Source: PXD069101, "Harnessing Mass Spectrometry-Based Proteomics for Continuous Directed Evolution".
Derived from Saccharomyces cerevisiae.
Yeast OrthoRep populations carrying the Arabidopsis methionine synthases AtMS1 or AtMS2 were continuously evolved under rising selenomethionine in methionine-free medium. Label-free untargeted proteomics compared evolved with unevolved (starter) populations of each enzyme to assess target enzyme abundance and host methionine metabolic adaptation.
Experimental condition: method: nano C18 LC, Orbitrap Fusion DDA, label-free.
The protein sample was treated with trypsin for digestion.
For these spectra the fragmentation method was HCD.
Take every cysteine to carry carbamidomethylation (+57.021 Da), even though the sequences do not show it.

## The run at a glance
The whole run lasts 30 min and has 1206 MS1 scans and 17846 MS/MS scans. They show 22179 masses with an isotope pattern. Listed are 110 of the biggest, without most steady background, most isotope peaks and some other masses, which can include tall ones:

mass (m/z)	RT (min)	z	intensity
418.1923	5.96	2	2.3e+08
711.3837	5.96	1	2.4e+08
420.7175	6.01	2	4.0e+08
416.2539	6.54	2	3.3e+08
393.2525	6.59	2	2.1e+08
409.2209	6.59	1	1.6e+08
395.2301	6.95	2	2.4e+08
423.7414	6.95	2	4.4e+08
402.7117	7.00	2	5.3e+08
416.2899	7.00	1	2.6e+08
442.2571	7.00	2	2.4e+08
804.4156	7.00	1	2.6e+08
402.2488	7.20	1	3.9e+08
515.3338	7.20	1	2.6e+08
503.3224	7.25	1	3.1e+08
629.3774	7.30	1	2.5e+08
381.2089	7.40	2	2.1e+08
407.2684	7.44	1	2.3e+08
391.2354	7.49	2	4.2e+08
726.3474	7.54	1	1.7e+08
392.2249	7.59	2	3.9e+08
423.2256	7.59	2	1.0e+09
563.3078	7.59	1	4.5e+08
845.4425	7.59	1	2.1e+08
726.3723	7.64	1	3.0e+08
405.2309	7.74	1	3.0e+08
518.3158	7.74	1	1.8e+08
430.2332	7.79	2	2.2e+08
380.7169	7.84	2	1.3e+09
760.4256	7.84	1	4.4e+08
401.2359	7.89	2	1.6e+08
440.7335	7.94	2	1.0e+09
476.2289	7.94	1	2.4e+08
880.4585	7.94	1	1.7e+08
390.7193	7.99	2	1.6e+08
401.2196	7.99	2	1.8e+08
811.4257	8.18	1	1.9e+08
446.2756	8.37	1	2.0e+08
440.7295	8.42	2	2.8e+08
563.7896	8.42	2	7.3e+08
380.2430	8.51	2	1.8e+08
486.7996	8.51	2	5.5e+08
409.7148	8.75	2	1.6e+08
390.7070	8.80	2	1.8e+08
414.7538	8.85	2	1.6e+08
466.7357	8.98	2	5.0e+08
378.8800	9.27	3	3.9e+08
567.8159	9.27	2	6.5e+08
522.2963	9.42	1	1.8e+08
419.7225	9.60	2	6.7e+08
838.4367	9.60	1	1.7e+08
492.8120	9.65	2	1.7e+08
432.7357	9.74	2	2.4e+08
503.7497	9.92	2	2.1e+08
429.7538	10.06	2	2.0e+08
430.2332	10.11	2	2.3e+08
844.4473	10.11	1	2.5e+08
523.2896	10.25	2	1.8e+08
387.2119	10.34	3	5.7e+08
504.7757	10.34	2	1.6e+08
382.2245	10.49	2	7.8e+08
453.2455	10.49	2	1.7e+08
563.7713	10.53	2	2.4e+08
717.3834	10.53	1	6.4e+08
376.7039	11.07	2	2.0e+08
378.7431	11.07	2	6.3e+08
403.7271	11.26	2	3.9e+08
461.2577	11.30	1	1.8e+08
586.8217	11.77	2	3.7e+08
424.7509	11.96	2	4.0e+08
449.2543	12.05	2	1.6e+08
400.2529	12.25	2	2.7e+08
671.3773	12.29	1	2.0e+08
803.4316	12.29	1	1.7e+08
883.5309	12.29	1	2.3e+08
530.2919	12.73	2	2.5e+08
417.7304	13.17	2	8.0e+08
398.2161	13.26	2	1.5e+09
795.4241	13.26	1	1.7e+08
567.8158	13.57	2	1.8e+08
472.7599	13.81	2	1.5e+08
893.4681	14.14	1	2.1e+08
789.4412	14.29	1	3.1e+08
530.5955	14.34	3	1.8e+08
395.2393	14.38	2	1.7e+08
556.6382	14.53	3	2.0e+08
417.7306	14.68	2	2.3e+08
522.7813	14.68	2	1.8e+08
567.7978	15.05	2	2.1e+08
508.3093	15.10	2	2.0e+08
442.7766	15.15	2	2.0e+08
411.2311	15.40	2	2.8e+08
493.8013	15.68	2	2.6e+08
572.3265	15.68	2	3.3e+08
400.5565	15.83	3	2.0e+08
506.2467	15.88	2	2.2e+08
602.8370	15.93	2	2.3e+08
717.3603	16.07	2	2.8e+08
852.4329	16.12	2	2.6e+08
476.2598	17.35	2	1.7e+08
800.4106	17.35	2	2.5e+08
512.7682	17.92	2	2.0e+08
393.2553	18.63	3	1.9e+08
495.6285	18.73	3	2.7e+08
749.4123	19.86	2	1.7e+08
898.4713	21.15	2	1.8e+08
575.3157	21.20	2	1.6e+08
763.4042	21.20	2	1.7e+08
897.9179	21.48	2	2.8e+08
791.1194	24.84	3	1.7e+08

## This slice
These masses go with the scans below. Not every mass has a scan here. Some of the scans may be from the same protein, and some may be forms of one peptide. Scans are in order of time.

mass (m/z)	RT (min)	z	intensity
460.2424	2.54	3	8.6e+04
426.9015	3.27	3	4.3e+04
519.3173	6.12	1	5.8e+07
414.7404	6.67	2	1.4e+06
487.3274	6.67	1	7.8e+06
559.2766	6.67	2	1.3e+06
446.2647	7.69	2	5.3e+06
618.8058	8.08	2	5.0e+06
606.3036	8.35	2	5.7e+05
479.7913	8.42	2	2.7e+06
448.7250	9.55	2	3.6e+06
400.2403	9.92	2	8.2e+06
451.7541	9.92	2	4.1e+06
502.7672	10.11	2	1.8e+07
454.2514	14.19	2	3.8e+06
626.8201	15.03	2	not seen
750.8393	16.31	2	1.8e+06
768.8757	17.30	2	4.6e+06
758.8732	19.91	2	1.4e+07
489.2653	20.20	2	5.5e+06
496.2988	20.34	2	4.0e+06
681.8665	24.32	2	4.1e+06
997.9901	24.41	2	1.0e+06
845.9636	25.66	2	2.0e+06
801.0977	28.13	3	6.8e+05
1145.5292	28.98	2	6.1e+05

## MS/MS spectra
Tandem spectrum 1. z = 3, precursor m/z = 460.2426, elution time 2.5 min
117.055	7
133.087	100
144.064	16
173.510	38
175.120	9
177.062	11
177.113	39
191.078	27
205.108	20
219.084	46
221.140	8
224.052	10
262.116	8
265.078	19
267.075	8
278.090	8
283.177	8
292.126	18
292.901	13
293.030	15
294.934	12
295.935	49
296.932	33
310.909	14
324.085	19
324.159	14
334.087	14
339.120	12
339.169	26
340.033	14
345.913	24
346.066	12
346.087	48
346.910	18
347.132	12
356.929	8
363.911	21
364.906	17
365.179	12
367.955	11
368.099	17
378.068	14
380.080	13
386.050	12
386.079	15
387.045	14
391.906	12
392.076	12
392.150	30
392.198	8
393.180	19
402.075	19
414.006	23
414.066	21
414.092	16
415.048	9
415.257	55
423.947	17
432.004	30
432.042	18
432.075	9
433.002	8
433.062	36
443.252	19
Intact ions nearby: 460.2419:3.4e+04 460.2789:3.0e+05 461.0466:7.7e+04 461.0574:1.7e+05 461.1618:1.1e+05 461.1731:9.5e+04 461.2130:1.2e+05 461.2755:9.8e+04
Assignments: no assignments
Sequence: unidentified

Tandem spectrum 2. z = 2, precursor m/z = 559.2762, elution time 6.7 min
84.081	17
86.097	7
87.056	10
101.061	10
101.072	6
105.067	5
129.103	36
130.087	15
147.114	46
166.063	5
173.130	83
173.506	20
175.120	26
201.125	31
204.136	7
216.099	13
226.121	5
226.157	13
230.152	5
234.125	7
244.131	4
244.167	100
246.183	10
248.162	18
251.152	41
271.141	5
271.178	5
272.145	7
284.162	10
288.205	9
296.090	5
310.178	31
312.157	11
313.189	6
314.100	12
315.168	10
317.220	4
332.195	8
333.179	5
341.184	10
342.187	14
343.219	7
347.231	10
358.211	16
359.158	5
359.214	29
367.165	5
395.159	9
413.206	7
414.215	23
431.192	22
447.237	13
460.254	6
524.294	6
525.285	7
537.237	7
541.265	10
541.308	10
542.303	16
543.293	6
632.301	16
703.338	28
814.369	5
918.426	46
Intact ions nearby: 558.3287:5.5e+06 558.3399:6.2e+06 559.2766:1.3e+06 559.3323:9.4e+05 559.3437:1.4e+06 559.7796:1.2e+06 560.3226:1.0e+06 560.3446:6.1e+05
Assignments: no assignments
Sequence: no reliable match

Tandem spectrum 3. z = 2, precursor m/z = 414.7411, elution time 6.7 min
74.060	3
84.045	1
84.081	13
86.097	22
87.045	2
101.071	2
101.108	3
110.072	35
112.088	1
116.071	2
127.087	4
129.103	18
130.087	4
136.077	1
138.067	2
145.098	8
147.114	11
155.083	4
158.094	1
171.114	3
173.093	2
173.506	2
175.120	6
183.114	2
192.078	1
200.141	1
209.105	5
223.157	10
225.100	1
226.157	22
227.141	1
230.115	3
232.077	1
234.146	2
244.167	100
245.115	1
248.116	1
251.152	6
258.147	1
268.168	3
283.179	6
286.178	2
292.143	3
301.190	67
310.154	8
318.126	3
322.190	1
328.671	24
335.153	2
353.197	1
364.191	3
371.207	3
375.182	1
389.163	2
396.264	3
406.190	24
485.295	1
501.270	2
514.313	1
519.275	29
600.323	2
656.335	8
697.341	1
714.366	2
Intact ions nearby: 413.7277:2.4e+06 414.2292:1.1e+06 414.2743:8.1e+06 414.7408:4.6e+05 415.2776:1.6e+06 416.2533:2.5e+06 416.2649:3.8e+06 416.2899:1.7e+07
Assignments: 147.114 (y1), 244.167 (y2), 514.313 (y4), 129.103 (y1-H2O), 130.087 (y1-NH3), 226.157 (y2-H2O), 227.141 (y2-NH3), 84.081 (imm. K-NH3), 86.097 (imm. L/I), 101.108 (imm. K), 112.088 (imm. R-NH3)
Sequence: NSINRPK (leaning, 80%) / none of these (doubtful, 20%)

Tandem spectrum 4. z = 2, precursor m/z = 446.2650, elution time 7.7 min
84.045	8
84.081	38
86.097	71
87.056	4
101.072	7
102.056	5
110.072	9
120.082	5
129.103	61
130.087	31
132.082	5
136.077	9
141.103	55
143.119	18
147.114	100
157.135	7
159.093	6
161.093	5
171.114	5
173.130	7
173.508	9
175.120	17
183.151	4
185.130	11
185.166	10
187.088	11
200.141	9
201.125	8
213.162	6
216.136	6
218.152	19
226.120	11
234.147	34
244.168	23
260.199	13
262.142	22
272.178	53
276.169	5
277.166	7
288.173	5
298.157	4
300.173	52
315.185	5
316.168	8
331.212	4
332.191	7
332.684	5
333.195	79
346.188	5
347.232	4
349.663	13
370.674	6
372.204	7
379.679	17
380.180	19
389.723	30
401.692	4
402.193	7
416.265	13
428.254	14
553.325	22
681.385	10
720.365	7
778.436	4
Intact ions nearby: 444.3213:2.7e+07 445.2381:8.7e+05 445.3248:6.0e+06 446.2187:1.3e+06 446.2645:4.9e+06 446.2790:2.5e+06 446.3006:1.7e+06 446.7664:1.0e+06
Assignments: 175.120 (y1), 416.265 (y4), 553.325 (y5), 277.166 (y5^2), 681.385 (y6), 778.436 (y7), 389.723 (y7^2), 332.684 (y6-NH3^2), 183.151 (a2), 84.045 (imm. Q-NH3), 86.097 (imm. L/I), 101.072 (imm. Q), 110.072 (imm. H)
Sequence: LPQHGLAR (confident, 99%)

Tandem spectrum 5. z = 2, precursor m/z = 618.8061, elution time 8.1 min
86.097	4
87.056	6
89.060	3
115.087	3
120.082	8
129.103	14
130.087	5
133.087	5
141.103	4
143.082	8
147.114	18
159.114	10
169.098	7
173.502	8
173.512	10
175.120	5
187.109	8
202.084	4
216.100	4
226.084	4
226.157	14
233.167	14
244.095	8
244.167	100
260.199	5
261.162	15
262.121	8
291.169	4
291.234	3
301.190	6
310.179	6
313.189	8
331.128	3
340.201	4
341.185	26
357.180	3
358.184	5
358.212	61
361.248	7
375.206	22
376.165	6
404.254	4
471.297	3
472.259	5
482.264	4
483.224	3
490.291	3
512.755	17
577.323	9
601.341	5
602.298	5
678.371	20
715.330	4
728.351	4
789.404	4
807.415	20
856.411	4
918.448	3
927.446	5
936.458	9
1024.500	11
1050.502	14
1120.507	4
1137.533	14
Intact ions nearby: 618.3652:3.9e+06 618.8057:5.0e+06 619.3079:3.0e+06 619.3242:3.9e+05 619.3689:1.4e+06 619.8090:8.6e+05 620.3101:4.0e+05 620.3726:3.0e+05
Assignments: 147.114 (y1), 260.199 (y2), 361.248 (y3), 490.291 (y4), 577.323 (y5), 678.371 (y6), 807.415 (y7), 936.458 (y8), 1050.502 (y9), 1137.533 (y10), 187.109 (b2), 129.103 (y1-H2O), 130.087 (y1-NH3), 789.404 (y7-H2O), 918.448 (y8-H2O), 1120.507 (y10-NH3), 169.098 (b2-H2O), 159.114 (a2), 331.128 (SNE internal), 86.097 (imm. L/I), 87.056 (imm. N)
Sequence: VSNEETSETIK (confident, 99%)

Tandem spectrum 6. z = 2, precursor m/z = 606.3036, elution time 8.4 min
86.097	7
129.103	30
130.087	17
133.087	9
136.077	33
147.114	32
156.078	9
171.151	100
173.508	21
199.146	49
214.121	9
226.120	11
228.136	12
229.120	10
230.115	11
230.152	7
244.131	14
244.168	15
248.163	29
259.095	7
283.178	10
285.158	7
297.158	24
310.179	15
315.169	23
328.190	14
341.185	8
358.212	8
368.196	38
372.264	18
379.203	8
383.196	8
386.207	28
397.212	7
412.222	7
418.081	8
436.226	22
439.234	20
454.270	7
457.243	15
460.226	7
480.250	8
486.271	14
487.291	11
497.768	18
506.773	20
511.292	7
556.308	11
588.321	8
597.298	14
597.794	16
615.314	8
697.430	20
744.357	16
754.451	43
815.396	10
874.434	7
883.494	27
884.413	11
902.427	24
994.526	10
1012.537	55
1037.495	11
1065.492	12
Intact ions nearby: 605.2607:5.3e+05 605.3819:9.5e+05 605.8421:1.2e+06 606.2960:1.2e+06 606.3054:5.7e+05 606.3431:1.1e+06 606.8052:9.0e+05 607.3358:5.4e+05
Assignments: 147.114 (y1), 310.179 (y2), 397.212 (y3), 486.271 (b4), 615.314 (b5), 744.357 (b6), 815.396 (b7), 902.427 (b8), 1065.492 (b9), 129.103 (y1-H2O), 130.087 (y1-NH3), 379.203 (y3-H2O), 1037.495 (y9-H2O), 884.413 (b8-H2O), 874.434 (a8), 597.794 (parent-NH3^2), 86.097 (imm. L/I), 136.077 (imm. Y)
Sequence: RITDEEASYK (confident, 99%)

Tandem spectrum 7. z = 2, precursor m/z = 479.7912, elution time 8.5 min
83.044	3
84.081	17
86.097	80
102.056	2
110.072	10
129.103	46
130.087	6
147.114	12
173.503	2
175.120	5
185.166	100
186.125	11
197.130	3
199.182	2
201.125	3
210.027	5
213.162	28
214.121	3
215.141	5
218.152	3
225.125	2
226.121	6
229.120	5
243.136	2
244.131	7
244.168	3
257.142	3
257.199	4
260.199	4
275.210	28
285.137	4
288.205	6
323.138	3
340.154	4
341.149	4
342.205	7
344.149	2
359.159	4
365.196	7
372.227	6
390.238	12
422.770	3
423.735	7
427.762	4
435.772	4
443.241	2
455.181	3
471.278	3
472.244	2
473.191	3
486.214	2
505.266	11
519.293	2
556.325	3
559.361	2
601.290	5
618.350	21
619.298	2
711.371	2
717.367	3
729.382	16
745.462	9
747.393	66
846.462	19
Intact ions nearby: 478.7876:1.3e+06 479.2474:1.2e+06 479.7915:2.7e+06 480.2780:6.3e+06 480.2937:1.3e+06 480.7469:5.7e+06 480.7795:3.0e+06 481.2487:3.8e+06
Assignments: 175.120 (y1), 288.205 (y2), 519.293 (y5), 471.278 (parent-NH3^2), 84.081 (imm. K-NH3), 86.097 (imm. L/I)
Sequence: KTPLSGSIR (tentative, 60%) / NVILERSK (doubtful, 20%) / none of these (doubtful, 20%)
More than one peptide fits the precursor and some of the fragments.

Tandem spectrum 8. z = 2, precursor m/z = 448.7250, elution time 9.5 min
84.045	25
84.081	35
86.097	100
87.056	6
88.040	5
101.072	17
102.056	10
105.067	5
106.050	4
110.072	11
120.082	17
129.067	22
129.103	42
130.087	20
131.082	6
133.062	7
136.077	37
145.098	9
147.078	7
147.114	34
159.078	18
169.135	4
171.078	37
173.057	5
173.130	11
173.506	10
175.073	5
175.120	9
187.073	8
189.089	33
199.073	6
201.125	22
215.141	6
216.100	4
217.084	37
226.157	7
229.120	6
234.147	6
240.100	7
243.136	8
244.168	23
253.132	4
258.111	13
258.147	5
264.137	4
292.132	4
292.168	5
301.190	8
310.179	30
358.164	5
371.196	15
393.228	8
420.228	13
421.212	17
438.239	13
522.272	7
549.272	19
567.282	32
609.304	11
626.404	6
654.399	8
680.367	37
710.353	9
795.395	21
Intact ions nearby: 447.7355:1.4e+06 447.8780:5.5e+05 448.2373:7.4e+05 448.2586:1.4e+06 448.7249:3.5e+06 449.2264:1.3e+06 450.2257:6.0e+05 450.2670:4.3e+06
Assignments: 147.114 (y1), 310.179 (y2), 438.239 (y3), 567.282 (y4), 680.367 (y5), 795.395 (y6), 217.084 (b2), 129.103 (y1-H2O), 130.087 (y1-NH3), 292.168 (y2-H2O), 420.228 (y3-H2O), 421.212 (y3-NH3), 549.272 (y4-H2O), 199.073 (b2-H2O), 189.089 (a2), 201.125 (DI-CO internal), 215.141 (IE-CO internal), 229.120 (DI internal), 240.100 (EQ-H2O internal), 243.136 (IE internal), 258.111 (EQ internal), 264.137 (QY-CO internal), 292.132 (QY internal), 358.164 (DIE internal), 371.196 (IEQ internal), 84.045 (imm. E-H2O), 84.081 (imm. K-NH3), 86.097 (imm. L/I), 88.040 (imm. D), 101.072 (imm. Q), 102.056 (imm. E), 136.077 (imm. Y)
Sequence: TDIEQYK (confident, 99%)
Likely also present: DATSEAFR, 2+, precursor 448.71. Ions: 175.120 (y1), 187.073 (b2), 393.228 (y3), 522.272 (y4), 609.304 (y5), 710.353 (y6)

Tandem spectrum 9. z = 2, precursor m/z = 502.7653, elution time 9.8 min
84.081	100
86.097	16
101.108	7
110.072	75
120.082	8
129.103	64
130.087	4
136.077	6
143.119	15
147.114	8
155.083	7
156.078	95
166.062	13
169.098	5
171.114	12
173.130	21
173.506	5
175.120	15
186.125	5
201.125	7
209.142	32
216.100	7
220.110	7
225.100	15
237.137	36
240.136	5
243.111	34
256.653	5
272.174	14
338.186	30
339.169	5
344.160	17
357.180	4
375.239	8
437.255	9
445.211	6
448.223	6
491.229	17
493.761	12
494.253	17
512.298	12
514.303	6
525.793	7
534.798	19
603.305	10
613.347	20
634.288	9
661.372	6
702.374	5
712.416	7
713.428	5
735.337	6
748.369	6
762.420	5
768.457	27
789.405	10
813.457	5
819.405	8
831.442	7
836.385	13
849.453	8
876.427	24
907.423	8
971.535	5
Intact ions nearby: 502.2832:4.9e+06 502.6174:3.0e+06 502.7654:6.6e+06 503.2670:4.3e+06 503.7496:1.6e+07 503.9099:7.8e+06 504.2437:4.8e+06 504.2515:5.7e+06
Assignments: 156.078 (y1), 243.111 (y2), 344.160 (y3), 491.229 (y4), 748.369 (y7), 819.405 (y8), 876.427 (y9), 186.125 (b2), 514.303 (b6), 661.372 (b7), 762.420 (b8), 849.453 (b9), 225.100 (y2-H2O), 169.098 (b2-NH3), 240.136 (b3-NH3), 831.442 (b9-H2O), 101.108 (a1), 493.761 (parent-H2O^2), 494.253 (parent-NH3^2), 216.100 (AGS internal), 84.081 (imm. K-NH3), 86.097 (imm. L/I), 110.072 (imm. H), 120.082 (imm. F)
Sequence: KGAGSIFTSH (confident, 99%)

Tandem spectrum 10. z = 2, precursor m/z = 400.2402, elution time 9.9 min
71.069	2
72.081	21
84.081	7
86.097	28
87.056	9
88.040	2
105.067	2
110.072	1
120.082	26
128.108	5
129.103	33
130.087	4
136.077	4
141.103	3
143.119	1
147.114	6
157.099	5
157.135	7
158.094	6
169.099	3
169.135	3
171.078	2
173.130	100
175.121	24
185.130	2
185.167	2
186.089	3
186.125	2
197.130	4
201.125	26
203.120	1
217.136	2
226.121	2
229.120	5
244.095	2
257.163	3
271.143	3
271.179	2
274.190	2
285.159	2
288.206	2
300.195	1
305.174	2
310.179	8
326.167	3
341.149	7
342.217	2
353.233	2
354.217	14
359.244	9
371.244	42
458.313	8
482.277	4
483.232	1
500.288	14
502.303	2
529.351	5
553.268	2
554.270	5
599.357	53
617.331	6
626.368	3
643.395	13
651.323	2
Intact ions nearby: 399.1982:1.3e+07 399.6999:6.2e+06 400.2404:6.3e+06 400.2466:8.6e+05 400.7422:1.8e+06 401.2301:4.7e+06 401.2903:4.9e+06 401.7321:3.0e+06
Assignments: 175.121 (y1), 274.190 (y2), 371.244 (y3), 500.288 (y4), 599.357 (y5), 201.125 (b2), 300.195 (b3), 158.094 (y1-NH3), 257.163 (y2-NH3), 353.233 (y3-H2O), 354.217 (y3-NH3), 482.277 (y4-H2O), 173.130 (a2), 169.135 (PV-CO internal), 197.130 (PV internal), 229.120 (VE internal), 72.081 (imm. V), 86.097 (imm. L/I)
Sequence: SIVEPVR (confident, 99%)

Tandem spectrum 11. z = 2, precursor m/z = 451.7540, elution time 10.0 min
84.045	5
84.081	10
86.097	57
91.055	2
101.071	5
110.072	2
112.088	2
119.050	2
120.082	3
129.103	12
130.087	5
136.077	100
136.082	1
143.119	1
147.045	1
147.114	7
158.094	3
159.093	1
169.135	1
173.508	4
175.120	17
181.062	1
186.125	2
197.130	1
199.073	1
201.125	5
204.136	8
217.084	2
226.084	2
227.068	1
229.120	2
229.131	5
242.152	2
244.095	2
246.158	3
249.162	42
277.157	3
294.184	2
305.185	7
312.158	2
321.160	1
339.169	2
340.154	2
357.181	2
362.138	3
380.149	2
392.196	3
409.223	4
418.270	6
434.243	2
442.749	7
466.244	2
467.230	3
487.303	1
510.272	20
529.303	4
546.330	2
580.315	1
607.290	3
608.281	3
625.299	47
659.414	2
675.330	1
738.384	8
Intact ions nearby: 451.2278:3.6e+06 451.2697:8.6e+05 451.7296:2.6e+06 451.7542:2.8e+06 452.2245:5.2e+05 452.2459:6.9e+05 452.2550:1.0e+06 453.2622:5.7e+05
Assignments: 147.114 (y1), 204.136 (y2), 305.185 (y3), 418.270 (y4), 546.330 (y5), 659.414 (y6), 244.095 (b2), 357.181 (b3), 129.103 (y1-H2O), 130.087 (y1-NH3), 186.125 (y2-H2O), 201.125 (y4-NH3^2), 529.303 (y5-NH3), 226.084 (b2-H2O), 227.068 (b2-NH3), 339.169 (b3-H2O), 340.154 (b3-NH3), 467.230 (b4-H2O), 580.315 (b5-H2O), 738.384 (b7-H2O), 101.071 (a1), 442.749 (parent-H2O^2), 84.045 (imm. Q-NH3), 84.081 (imm. K-NH3), 86.097 (imm. L/I)
Sequence: QDLQLTGK (confident, 99%)

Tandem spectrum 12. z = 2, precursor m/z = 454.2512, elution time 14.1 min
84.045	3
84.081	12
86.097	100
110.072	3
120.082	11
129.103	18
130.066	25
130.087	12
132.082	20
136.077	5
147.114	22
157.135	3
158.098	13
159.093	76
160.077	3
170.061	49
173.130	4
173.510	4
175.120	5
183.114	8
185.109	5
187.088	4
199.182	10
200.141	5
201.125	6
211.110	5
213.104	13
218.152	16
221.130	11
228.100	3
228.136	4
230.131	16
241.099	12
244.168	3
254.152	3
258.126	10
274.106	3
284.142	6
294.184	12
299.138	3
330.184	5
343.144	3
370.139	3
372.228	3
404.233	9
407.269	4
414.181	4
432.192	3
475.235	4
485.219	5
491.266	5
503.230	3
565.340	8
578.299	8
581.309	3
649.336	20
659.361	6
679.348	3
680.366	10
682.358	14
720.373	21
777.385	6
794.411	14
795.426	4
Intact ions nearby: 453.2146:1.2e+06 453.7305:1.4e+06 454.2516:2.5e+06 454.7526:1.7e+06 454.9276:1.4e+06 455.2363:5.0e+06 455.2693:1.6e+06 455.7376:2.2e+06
Assignments: 147.114 (y1), 294.184 (y2), 407.269 (y3), 565.340 (y5), 680.366 (y6), 794.411 (y7), 228.136 (b2), 129.103 (y1-H2O), 130.087 (y1-NH3), 777.385 (y7-NH3), 211.110 (b2-NH3), 200.141 (a2), 274.106 (DGT internal), 84.081 (imm. K-NH3), 86.097 (imm. L/I), 120.082 (imm. F)
Sequence: LNDGTLFK (confident, 99%)

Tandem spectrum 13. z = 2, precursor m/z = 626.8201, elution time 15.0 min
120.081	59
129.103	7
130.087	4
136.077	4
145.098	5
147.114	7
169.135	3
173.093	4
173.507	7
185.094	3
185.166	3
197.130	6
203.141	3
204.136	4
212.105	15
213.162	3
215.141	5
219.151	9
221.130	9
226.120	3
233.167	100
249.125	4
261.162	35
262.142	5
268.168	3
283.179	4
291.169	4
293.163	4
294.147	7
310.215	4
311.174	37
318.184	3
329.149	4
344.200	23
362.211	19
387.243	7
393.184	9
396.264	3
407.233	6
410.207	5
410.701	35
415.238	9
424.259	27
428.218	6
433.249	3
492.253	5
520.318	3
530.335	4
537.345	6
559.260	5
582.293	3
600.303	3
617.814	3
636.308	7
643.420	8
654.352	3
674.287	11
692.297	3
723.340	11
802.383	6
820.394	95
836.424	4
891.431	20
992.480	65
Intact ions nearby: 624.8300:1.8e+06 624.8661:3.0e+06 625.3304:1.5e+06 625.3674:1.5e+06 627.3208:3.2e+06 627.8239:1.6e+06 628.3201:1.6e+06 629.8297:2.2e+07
Assignments: 147.114 (y1), 262.142 (y2), 393.184 (y3), 492.253 (y4), 636.308 (y6), 723.340 (y7), 820.394 (y8), 410.701 (y8^2), 891.431 (y9), 992.480 (y10), 261.162 (b2), 362.211 (b3), 433.249 (b4), 129.103 (y1-H2O), 130.087 (y1-NH3), 802.383 (y8-H2O), 344.200 (b3-H2O), 415.238 (b4-H2O), 233.167 (a2), 617.814 (parent-H2O^2), 145.098 (TA-CO internal), 173.093 (TA internal), 185.094 (PS internal), 197.130 (IT-H2O internal), 215.141 (IT internal), 329.149 (PSGS internal), 428.218 (PSGSV internal), 559.260 (PSGSVM internal), 120.081 (imm. F)
Sequence: FITAPSGSVMDK (confident, 99%)

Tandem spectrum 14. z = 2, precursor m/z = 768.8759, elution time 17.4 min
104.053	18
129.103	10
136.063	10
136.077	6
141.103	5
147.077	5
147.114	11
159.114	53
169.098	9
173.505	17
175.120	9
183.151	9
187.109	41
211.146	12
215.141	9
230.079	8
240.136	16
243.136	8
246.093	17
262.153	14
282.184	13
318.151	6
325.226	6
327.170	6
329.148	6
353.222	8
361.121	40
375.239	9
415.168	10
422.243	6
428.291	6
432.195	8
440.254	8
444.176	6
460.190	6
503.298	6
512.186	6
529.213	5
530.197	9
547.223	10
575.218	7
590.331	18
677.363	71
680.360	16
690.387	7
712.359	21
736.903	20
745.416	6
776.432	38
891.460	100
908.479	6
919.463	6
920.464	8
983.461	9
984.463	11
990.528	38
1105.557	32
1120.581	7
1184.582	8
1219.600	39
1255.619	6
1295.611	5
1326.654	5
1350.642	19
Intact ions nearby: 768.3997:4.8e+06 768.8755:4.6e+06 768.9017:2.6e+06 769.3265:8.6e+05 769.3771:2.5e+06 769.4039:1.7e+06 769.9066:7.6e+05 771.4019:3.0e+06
Assignments: 175.120 (y1), 262.153 (y2), 375.239 (y3), 503.298 (y4), 590.331 (y5), 677.363 (y6), 776.432 (y7), 891.460 (y8), 990.528 (y9), 1105.557 (y10), 1219.600 (y11), 1350.642 (y12), 187.109 (b2), 318.151 (b3), 432.195 (b4), 547.223 (b5), 169.098 (b2-H2O), 415.168 (b4-NH3), 529.213 (b5-H2O), 530.197 (b5-NH3), 159.114 (a2), 230.079 (ND internal), 246.093 (MN internal), 329.148 (NDV internal), 361.121 (MND internal), 444.176 (NDVD internal), 460.190 (VMND internal), 104.053 (imm. M)
Sequence: SVMNDVDVSSQLSR (confident, 99%)

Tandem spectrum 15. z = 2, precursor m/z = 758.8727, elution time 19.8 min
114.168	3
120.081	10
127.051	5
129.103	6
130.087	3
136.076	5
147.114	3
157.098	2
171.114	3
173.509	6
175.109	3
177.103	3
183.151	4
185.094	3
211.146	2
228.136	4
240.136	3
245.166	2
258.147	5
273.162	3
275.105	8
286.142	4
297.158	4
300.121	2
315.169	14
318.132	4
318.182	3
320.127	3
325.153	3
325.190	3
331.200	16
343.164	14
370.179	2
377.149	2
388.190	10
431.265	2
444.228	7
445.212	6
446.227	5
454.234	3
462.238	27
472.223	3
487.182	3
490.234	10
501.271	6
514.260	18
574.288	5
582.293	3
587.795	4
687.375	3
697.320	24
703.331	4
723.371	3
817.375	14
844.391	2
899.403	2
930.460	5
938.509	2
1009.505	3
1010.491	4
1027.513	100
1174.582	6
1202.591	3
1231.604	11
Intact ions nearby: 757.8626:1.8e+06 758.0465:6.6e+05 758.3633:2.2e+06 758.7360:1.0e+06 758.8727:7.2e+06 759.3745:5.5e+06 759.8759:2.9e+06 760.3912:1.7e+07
Assignments: no assignments
Sequence: unassigned

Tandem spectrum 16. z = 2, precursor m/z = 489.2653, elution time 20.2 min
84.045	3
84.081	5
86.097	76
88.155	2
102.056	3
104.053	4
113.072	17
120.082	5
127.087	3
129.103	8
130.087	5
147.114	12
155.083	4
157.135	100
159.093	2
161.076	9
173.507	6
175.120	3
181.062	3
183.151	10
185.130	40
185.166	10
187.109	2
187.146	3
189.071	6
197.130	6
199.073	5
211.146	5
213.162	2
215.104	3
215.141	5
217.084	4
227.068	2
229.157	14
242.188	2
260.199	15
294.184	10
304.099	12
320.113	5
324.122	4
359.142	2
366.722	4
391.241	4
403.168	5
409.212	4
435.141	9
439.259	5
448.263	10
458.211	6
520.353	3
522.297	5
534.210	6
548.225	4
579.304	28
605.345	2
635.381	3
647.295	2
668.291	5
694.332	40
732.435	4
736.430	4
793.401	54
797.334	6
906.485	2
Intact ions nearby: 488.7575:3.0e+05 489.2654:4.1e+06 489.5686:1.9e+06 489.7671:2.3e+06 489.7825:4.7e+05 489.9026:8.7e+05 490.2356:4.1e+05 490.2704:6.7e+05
Assignments: 147.114 (y1), 260.199 (y2), 391.241 (y3), 448.263 (y4), 579.304 (y5), 694.332 (y6), 793.401 (y7), 906.485 (y8), 185.130 (b2), 129.103 (y1-H2O), 130.087 (y1-NH3), 242.188 (y2-H2O), 157.135 (a2), 161.076 (MG-CO internal), 185.166 (LV-CO internal), 187.109 (VD-CO internal), 189.071 (MG internal), 213.162 (LV internal), 215.104 (VD internal), 304.099 (DMG internal), 320.113 (MGM internal), 403.168 (VDMG internal), 435.141 (DMGM internal), 84.081 (imm. K-NH3), 86.097 (imm. L/I), 104.053 (imm. M)
Sequence: ALVDMGMLK (confident, 99%)

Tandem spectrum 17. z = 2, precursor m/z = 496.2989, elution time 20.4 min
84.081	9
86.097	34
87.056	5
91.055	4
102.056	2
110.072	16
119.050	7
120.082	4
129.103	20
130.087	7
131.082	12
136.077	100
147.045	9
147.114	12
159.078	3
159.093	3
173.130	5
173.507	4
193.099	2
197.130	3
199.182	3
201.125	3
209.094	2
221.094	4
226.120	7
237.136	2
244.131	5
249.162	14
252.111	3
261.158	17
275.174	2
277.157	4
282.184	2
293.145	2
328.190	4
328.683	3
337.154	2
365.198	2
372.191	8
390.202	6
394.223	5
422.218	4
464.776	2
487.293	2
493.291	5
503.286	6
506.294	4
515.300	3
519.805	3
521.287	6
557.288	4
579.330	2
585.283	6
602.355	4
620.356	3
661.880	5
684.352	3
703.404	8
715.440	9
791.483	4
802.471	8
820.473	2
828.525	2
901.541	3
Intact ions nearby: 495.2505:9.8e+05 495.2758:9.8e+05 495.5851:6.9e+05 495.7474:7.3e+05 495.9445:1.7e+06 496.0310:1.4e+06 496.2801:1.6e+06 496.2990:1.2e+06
Assignments: 147.114 (y1), 275.174 (y2), 602.355 (y5), 715.440 (y6), 828.525 (y7), 277.157 (b2), 129.103 (y1-H2O), 130.087 (y1-NH3), 249.162 (a2), 487.293 (parent-H2O^2), 328.190 (IDV internal), 84.081 (imm. K-NH3), 86.097 (imm. L/I), 136.077 (imm. Y)
Sequence: YLIDVLQK (confident, 98%)

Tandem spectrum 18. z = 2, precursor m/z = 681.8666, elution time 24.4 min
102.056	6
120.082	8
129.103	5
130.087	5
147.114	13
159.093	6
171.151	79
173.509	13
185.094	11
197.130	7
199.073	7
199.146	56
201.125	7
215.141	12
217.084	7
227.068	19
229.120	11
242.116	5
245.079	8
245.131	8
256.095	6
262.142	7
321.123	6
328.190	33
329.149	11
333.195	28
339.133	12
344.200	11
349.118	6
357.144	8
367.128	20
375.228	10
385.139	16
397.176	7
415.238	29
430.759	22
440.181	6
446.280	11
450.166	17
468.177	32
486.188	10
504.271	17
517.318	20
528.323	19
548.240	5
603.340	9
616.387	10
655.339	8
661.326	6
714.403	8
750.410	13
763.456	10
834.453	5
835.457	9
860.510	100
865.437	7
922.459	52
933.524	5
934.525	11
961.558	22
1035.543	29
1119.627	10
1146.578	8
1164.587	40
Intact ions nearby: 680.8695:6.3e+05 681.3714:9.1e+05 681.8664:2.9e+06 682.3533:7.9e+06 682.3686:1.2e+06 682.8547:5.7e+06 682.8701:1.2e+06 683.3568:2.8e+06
Assignments: 147.114 (y1), 262.142 (y2), 375.228 (y3), 504.271 (y4), 603.340 (y5), 750.410 (y6), 865.437 (y7), 922.459 (y8), 1035.543 (y9), 1164.587 (y10), 199.146 (b2), 328.190 (b3), 129.103 (y1-H2O), 130.087 (y1-NH3), 1146.578 (y10-H2O), 171.151 (a2), 102.056 (imm. E), 120.082 (imm. F)
Sequence: VVEIGDFVELDK (confident, 99%)

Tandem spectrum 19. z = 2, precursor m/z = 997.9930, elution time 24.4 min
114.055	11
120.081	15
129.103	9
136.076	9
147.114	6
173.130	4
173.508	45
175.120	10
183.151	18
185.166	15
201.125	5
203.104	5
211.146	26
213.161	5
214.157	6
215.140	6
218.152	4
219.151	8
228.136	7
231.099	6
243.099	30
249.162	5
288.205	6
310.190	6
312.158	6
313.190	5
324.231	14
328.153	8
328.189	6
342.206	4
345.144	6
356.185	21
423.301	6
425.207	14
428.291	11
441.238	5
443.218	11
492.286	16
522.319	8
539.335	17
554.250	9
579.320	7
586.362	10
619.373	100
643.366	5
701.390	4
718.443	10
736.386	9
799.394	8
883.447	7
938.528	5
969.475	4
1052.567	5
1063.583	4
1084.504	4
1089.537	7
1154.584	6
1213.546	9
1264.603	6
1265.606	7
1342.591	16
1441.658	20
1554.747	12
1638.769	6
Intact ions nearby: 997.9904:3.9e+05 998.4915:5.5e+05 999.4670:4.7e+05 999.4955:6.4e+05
Assignments: 147.114 (y1), 492.286 (y4), 579.320 (y5), 969.475 (y8), 1084.504 (y9), 1213.546 (y10), 1342.591 (y11), 1441.658 (y12), 1554.747 (y13), 231.099 (b2), 328.153 (b3), 441.238 (b4), 129.103 (y1-H2O), 203.104 (a2), 120.081 (imm. F)
Sequence: TEPIIVEEDNEFSPFTK (confident, 99%)

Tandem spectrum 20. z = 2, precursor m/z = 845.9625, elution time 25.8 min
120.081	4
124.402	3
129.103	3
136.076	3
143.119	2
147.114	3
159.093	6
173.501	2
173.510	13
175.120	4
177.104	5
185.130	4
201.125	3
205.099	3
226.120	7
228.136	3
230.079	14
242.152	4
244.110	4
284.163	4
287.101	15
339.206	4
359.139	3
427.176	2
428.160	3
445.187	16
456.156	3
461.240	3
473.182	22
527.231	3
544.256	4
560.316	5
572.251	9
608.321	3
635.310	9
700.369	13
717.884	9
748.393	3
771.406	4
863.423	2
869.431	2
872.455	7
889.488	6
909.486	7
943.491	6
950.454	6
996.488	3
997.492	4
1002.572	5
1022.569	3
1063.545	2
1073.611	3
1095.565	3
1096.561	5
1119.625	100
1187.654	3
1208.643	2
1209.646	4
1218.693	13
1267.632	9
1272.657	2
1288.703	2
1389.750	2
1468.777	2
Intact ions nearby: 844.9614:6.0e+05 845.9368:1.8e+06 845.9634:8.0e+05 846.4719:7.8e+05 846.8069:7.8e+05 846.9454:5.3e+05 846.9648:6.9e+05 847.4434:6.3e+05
Assignments: 147.114 (y1), 889.488 (y8), 1002.572 (y9), 1073.611 (y10), 1187.654 (y11), 1288.703 (y12), 1389.750 (y13), 129.103 (y1-H2O), 872.455 (y8-NH3), 284.163 (b3-H2O)
Sequence: STITTNAIMLNVLGDK (fairly confident, 90%)

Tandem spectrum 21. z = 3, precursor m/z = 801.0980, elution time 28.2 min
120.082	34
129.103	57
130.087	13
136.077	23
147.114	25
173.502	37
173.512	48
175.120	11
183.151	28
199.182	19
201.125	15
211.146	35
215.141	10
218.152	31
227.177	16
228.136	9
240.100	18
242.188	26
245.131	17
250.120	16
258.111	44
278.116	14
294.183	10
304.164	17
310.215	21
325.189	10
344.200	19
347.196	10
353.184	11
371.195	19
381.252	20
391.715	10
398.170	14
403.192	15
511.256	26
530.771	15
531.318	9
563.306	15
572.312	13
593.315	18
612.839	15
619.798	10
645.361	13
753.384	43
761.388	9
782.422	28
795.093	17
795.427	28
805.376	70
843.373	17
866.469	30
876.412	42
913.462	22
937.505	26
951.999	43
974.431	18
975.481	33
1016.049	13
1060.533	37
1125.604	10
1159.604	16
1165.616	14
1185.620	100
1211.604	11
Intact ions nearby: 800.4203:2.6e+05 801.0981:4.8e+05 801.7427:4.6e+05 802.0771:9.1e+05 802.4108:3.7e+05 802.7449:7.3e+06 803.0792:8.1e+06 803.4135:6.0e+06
Assignments: 147.114 (y1), 218.152 (y2), 347.196 (y3), 531.318 (y5), 645.361 (y6), 782.422 (y7), 391.715 (y7^2), 913.462 (y8), 1060.533 (y9), 530.771 (y9^2), 1159.604 (y10), 951.999 (y17^2), 1016.049 (y18^2), 258.111 (b2), 371.195 (b3), 572.312 (b10^2), 129.103 (y1-H2O), 130.087 (y1-NH3), 201.125 (y2-NH3), 240.100 (b2-H2O), 353.184 (b3-H2O), 1125.604 (b10-H2O), 563.306 (b10-H2O^2), 612.839 (b11-H2O^2), 795.093 (parent-H2O^3), 795.427 (parent-NH3^3), 344.200 (PFV internal), 120.082 (imm. F)
Sequence: EQLKPFVVDSVVFMHNAIEAK (confident, 99%)
Likely also present: NYINDNGLSLIPLVAPSTTDER, 3+, precursor 801.42. Ions: 175.120 (y1), 278.116 (b2), 304.164 (y2), 805.376 (y7), 876.412 (y8), 975.481 (y9), 1185.620 (y11)

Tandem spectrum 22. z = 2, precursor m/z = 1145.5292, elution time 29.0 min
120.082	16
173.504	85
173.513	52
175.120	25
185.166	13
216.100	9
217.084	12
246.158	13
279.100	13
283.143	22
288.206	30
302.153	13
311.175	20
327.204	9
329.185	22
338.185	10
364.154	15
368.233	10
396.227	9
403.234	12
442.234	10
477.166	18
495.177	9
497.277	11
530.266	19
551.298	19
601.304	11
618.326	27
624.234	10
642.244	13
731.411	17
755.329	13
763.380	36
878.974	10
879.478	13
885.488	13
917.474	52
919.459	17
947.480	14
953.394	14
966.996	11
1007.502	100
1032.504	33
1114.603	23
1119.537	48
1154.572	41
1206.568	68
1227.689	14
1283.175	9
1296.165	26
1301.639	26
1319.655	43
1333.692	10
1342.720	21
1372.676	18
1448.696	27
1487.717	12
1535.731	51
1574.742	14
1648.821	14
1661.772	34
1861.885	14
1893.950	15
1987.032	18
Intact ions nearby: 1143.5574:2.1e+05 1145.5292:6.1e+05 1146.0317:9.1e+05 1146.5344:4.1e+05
Assignments: 175.120 (y1), 288.206 (y2), 403.234 (y3), 618.326 (y5), 731.411 (y6), 917.474 (y8), 1032.504 (y9), 1119.537 (y10), 1206.568 (y11), 1319.655 (y12), 1448.696 (y13), 1535.731 (y14), 1648.821 (y15), 279.100 (b2), 495.177 (b4), 642.244 (b5), 755.329 (b6), 601.304 (y5-NH3), 1301.639 (y12-H2O), 477.166 (b4-H2O), 624.234 (b5-H2O), 953.394 (b8-H2O), 216.100 (SQ internal), 217.084 (SE internal), 311.175 (ISQ-H2O internal), 329.185 (ISQ internal), 364.154 (SEF internal), 120.082 (imm. F)
Sequence: DYSEFLSELSSN(deam)GEISQDLR (confident, 99%)

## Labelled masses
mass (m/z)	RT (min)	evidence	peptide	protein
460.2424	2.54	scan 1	no label	-
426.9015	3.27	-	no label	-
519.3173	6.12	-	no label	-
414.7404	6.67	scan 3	NSINRPK (uncertain)	ALB1, if the peptide is right
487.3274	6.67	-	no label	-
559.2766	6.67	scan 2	no label	-
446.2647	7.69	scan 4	LPQHGLAR	YMR099C
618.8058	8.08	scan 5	VSNEETSETIK	THR4
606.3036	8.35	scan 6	RITDEEASYK	RPS4B
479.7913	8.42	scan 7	KTPLSGSIR (uncertain)	DOT5, if the peptide is right
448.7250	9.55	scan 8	TDIEQYK	UBA1
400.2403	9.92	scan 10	SIVEPVR	NDE1 (or a close relative)
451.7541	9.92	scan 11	QDLQLTGK	DOG1 (or a close relative)
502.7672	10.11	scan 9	KGAGSIFTSH	RPL2B
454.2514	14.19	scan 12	LNDGTLFK	UBA1
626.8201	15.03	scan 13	FITAPSGSVMDK	ADE16
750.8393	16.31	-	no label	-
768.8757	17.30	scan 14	SVMNDVDVSSQLSR	SSE1
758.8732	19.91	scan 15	no label	-
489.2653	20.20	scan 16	ALVDMGMLK	LYS9
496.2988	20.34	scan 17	YLIDVLQK	MRI1
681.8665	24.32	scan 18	VVEIGDFVELDK	TWF1
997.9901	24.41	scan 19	TEPIIVEEDNEFSPFTK	PRT1
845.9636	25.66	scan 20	STITTNAIMLNVLGDK	ADE2
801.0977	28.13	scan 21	EQLKPFVVDSVVFMHNAIEAK	ADE12
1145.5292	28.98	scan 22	DYSEFLSELSSN(deam)GEISQDLR	ADE17

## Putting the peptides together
- Scans 8 and 12: 2 peptides of Ubiquitin-activating enzyme E1 1 (UBA1, P22515). These scans cover residues 222-229 and 889-895 of its 1024 residues.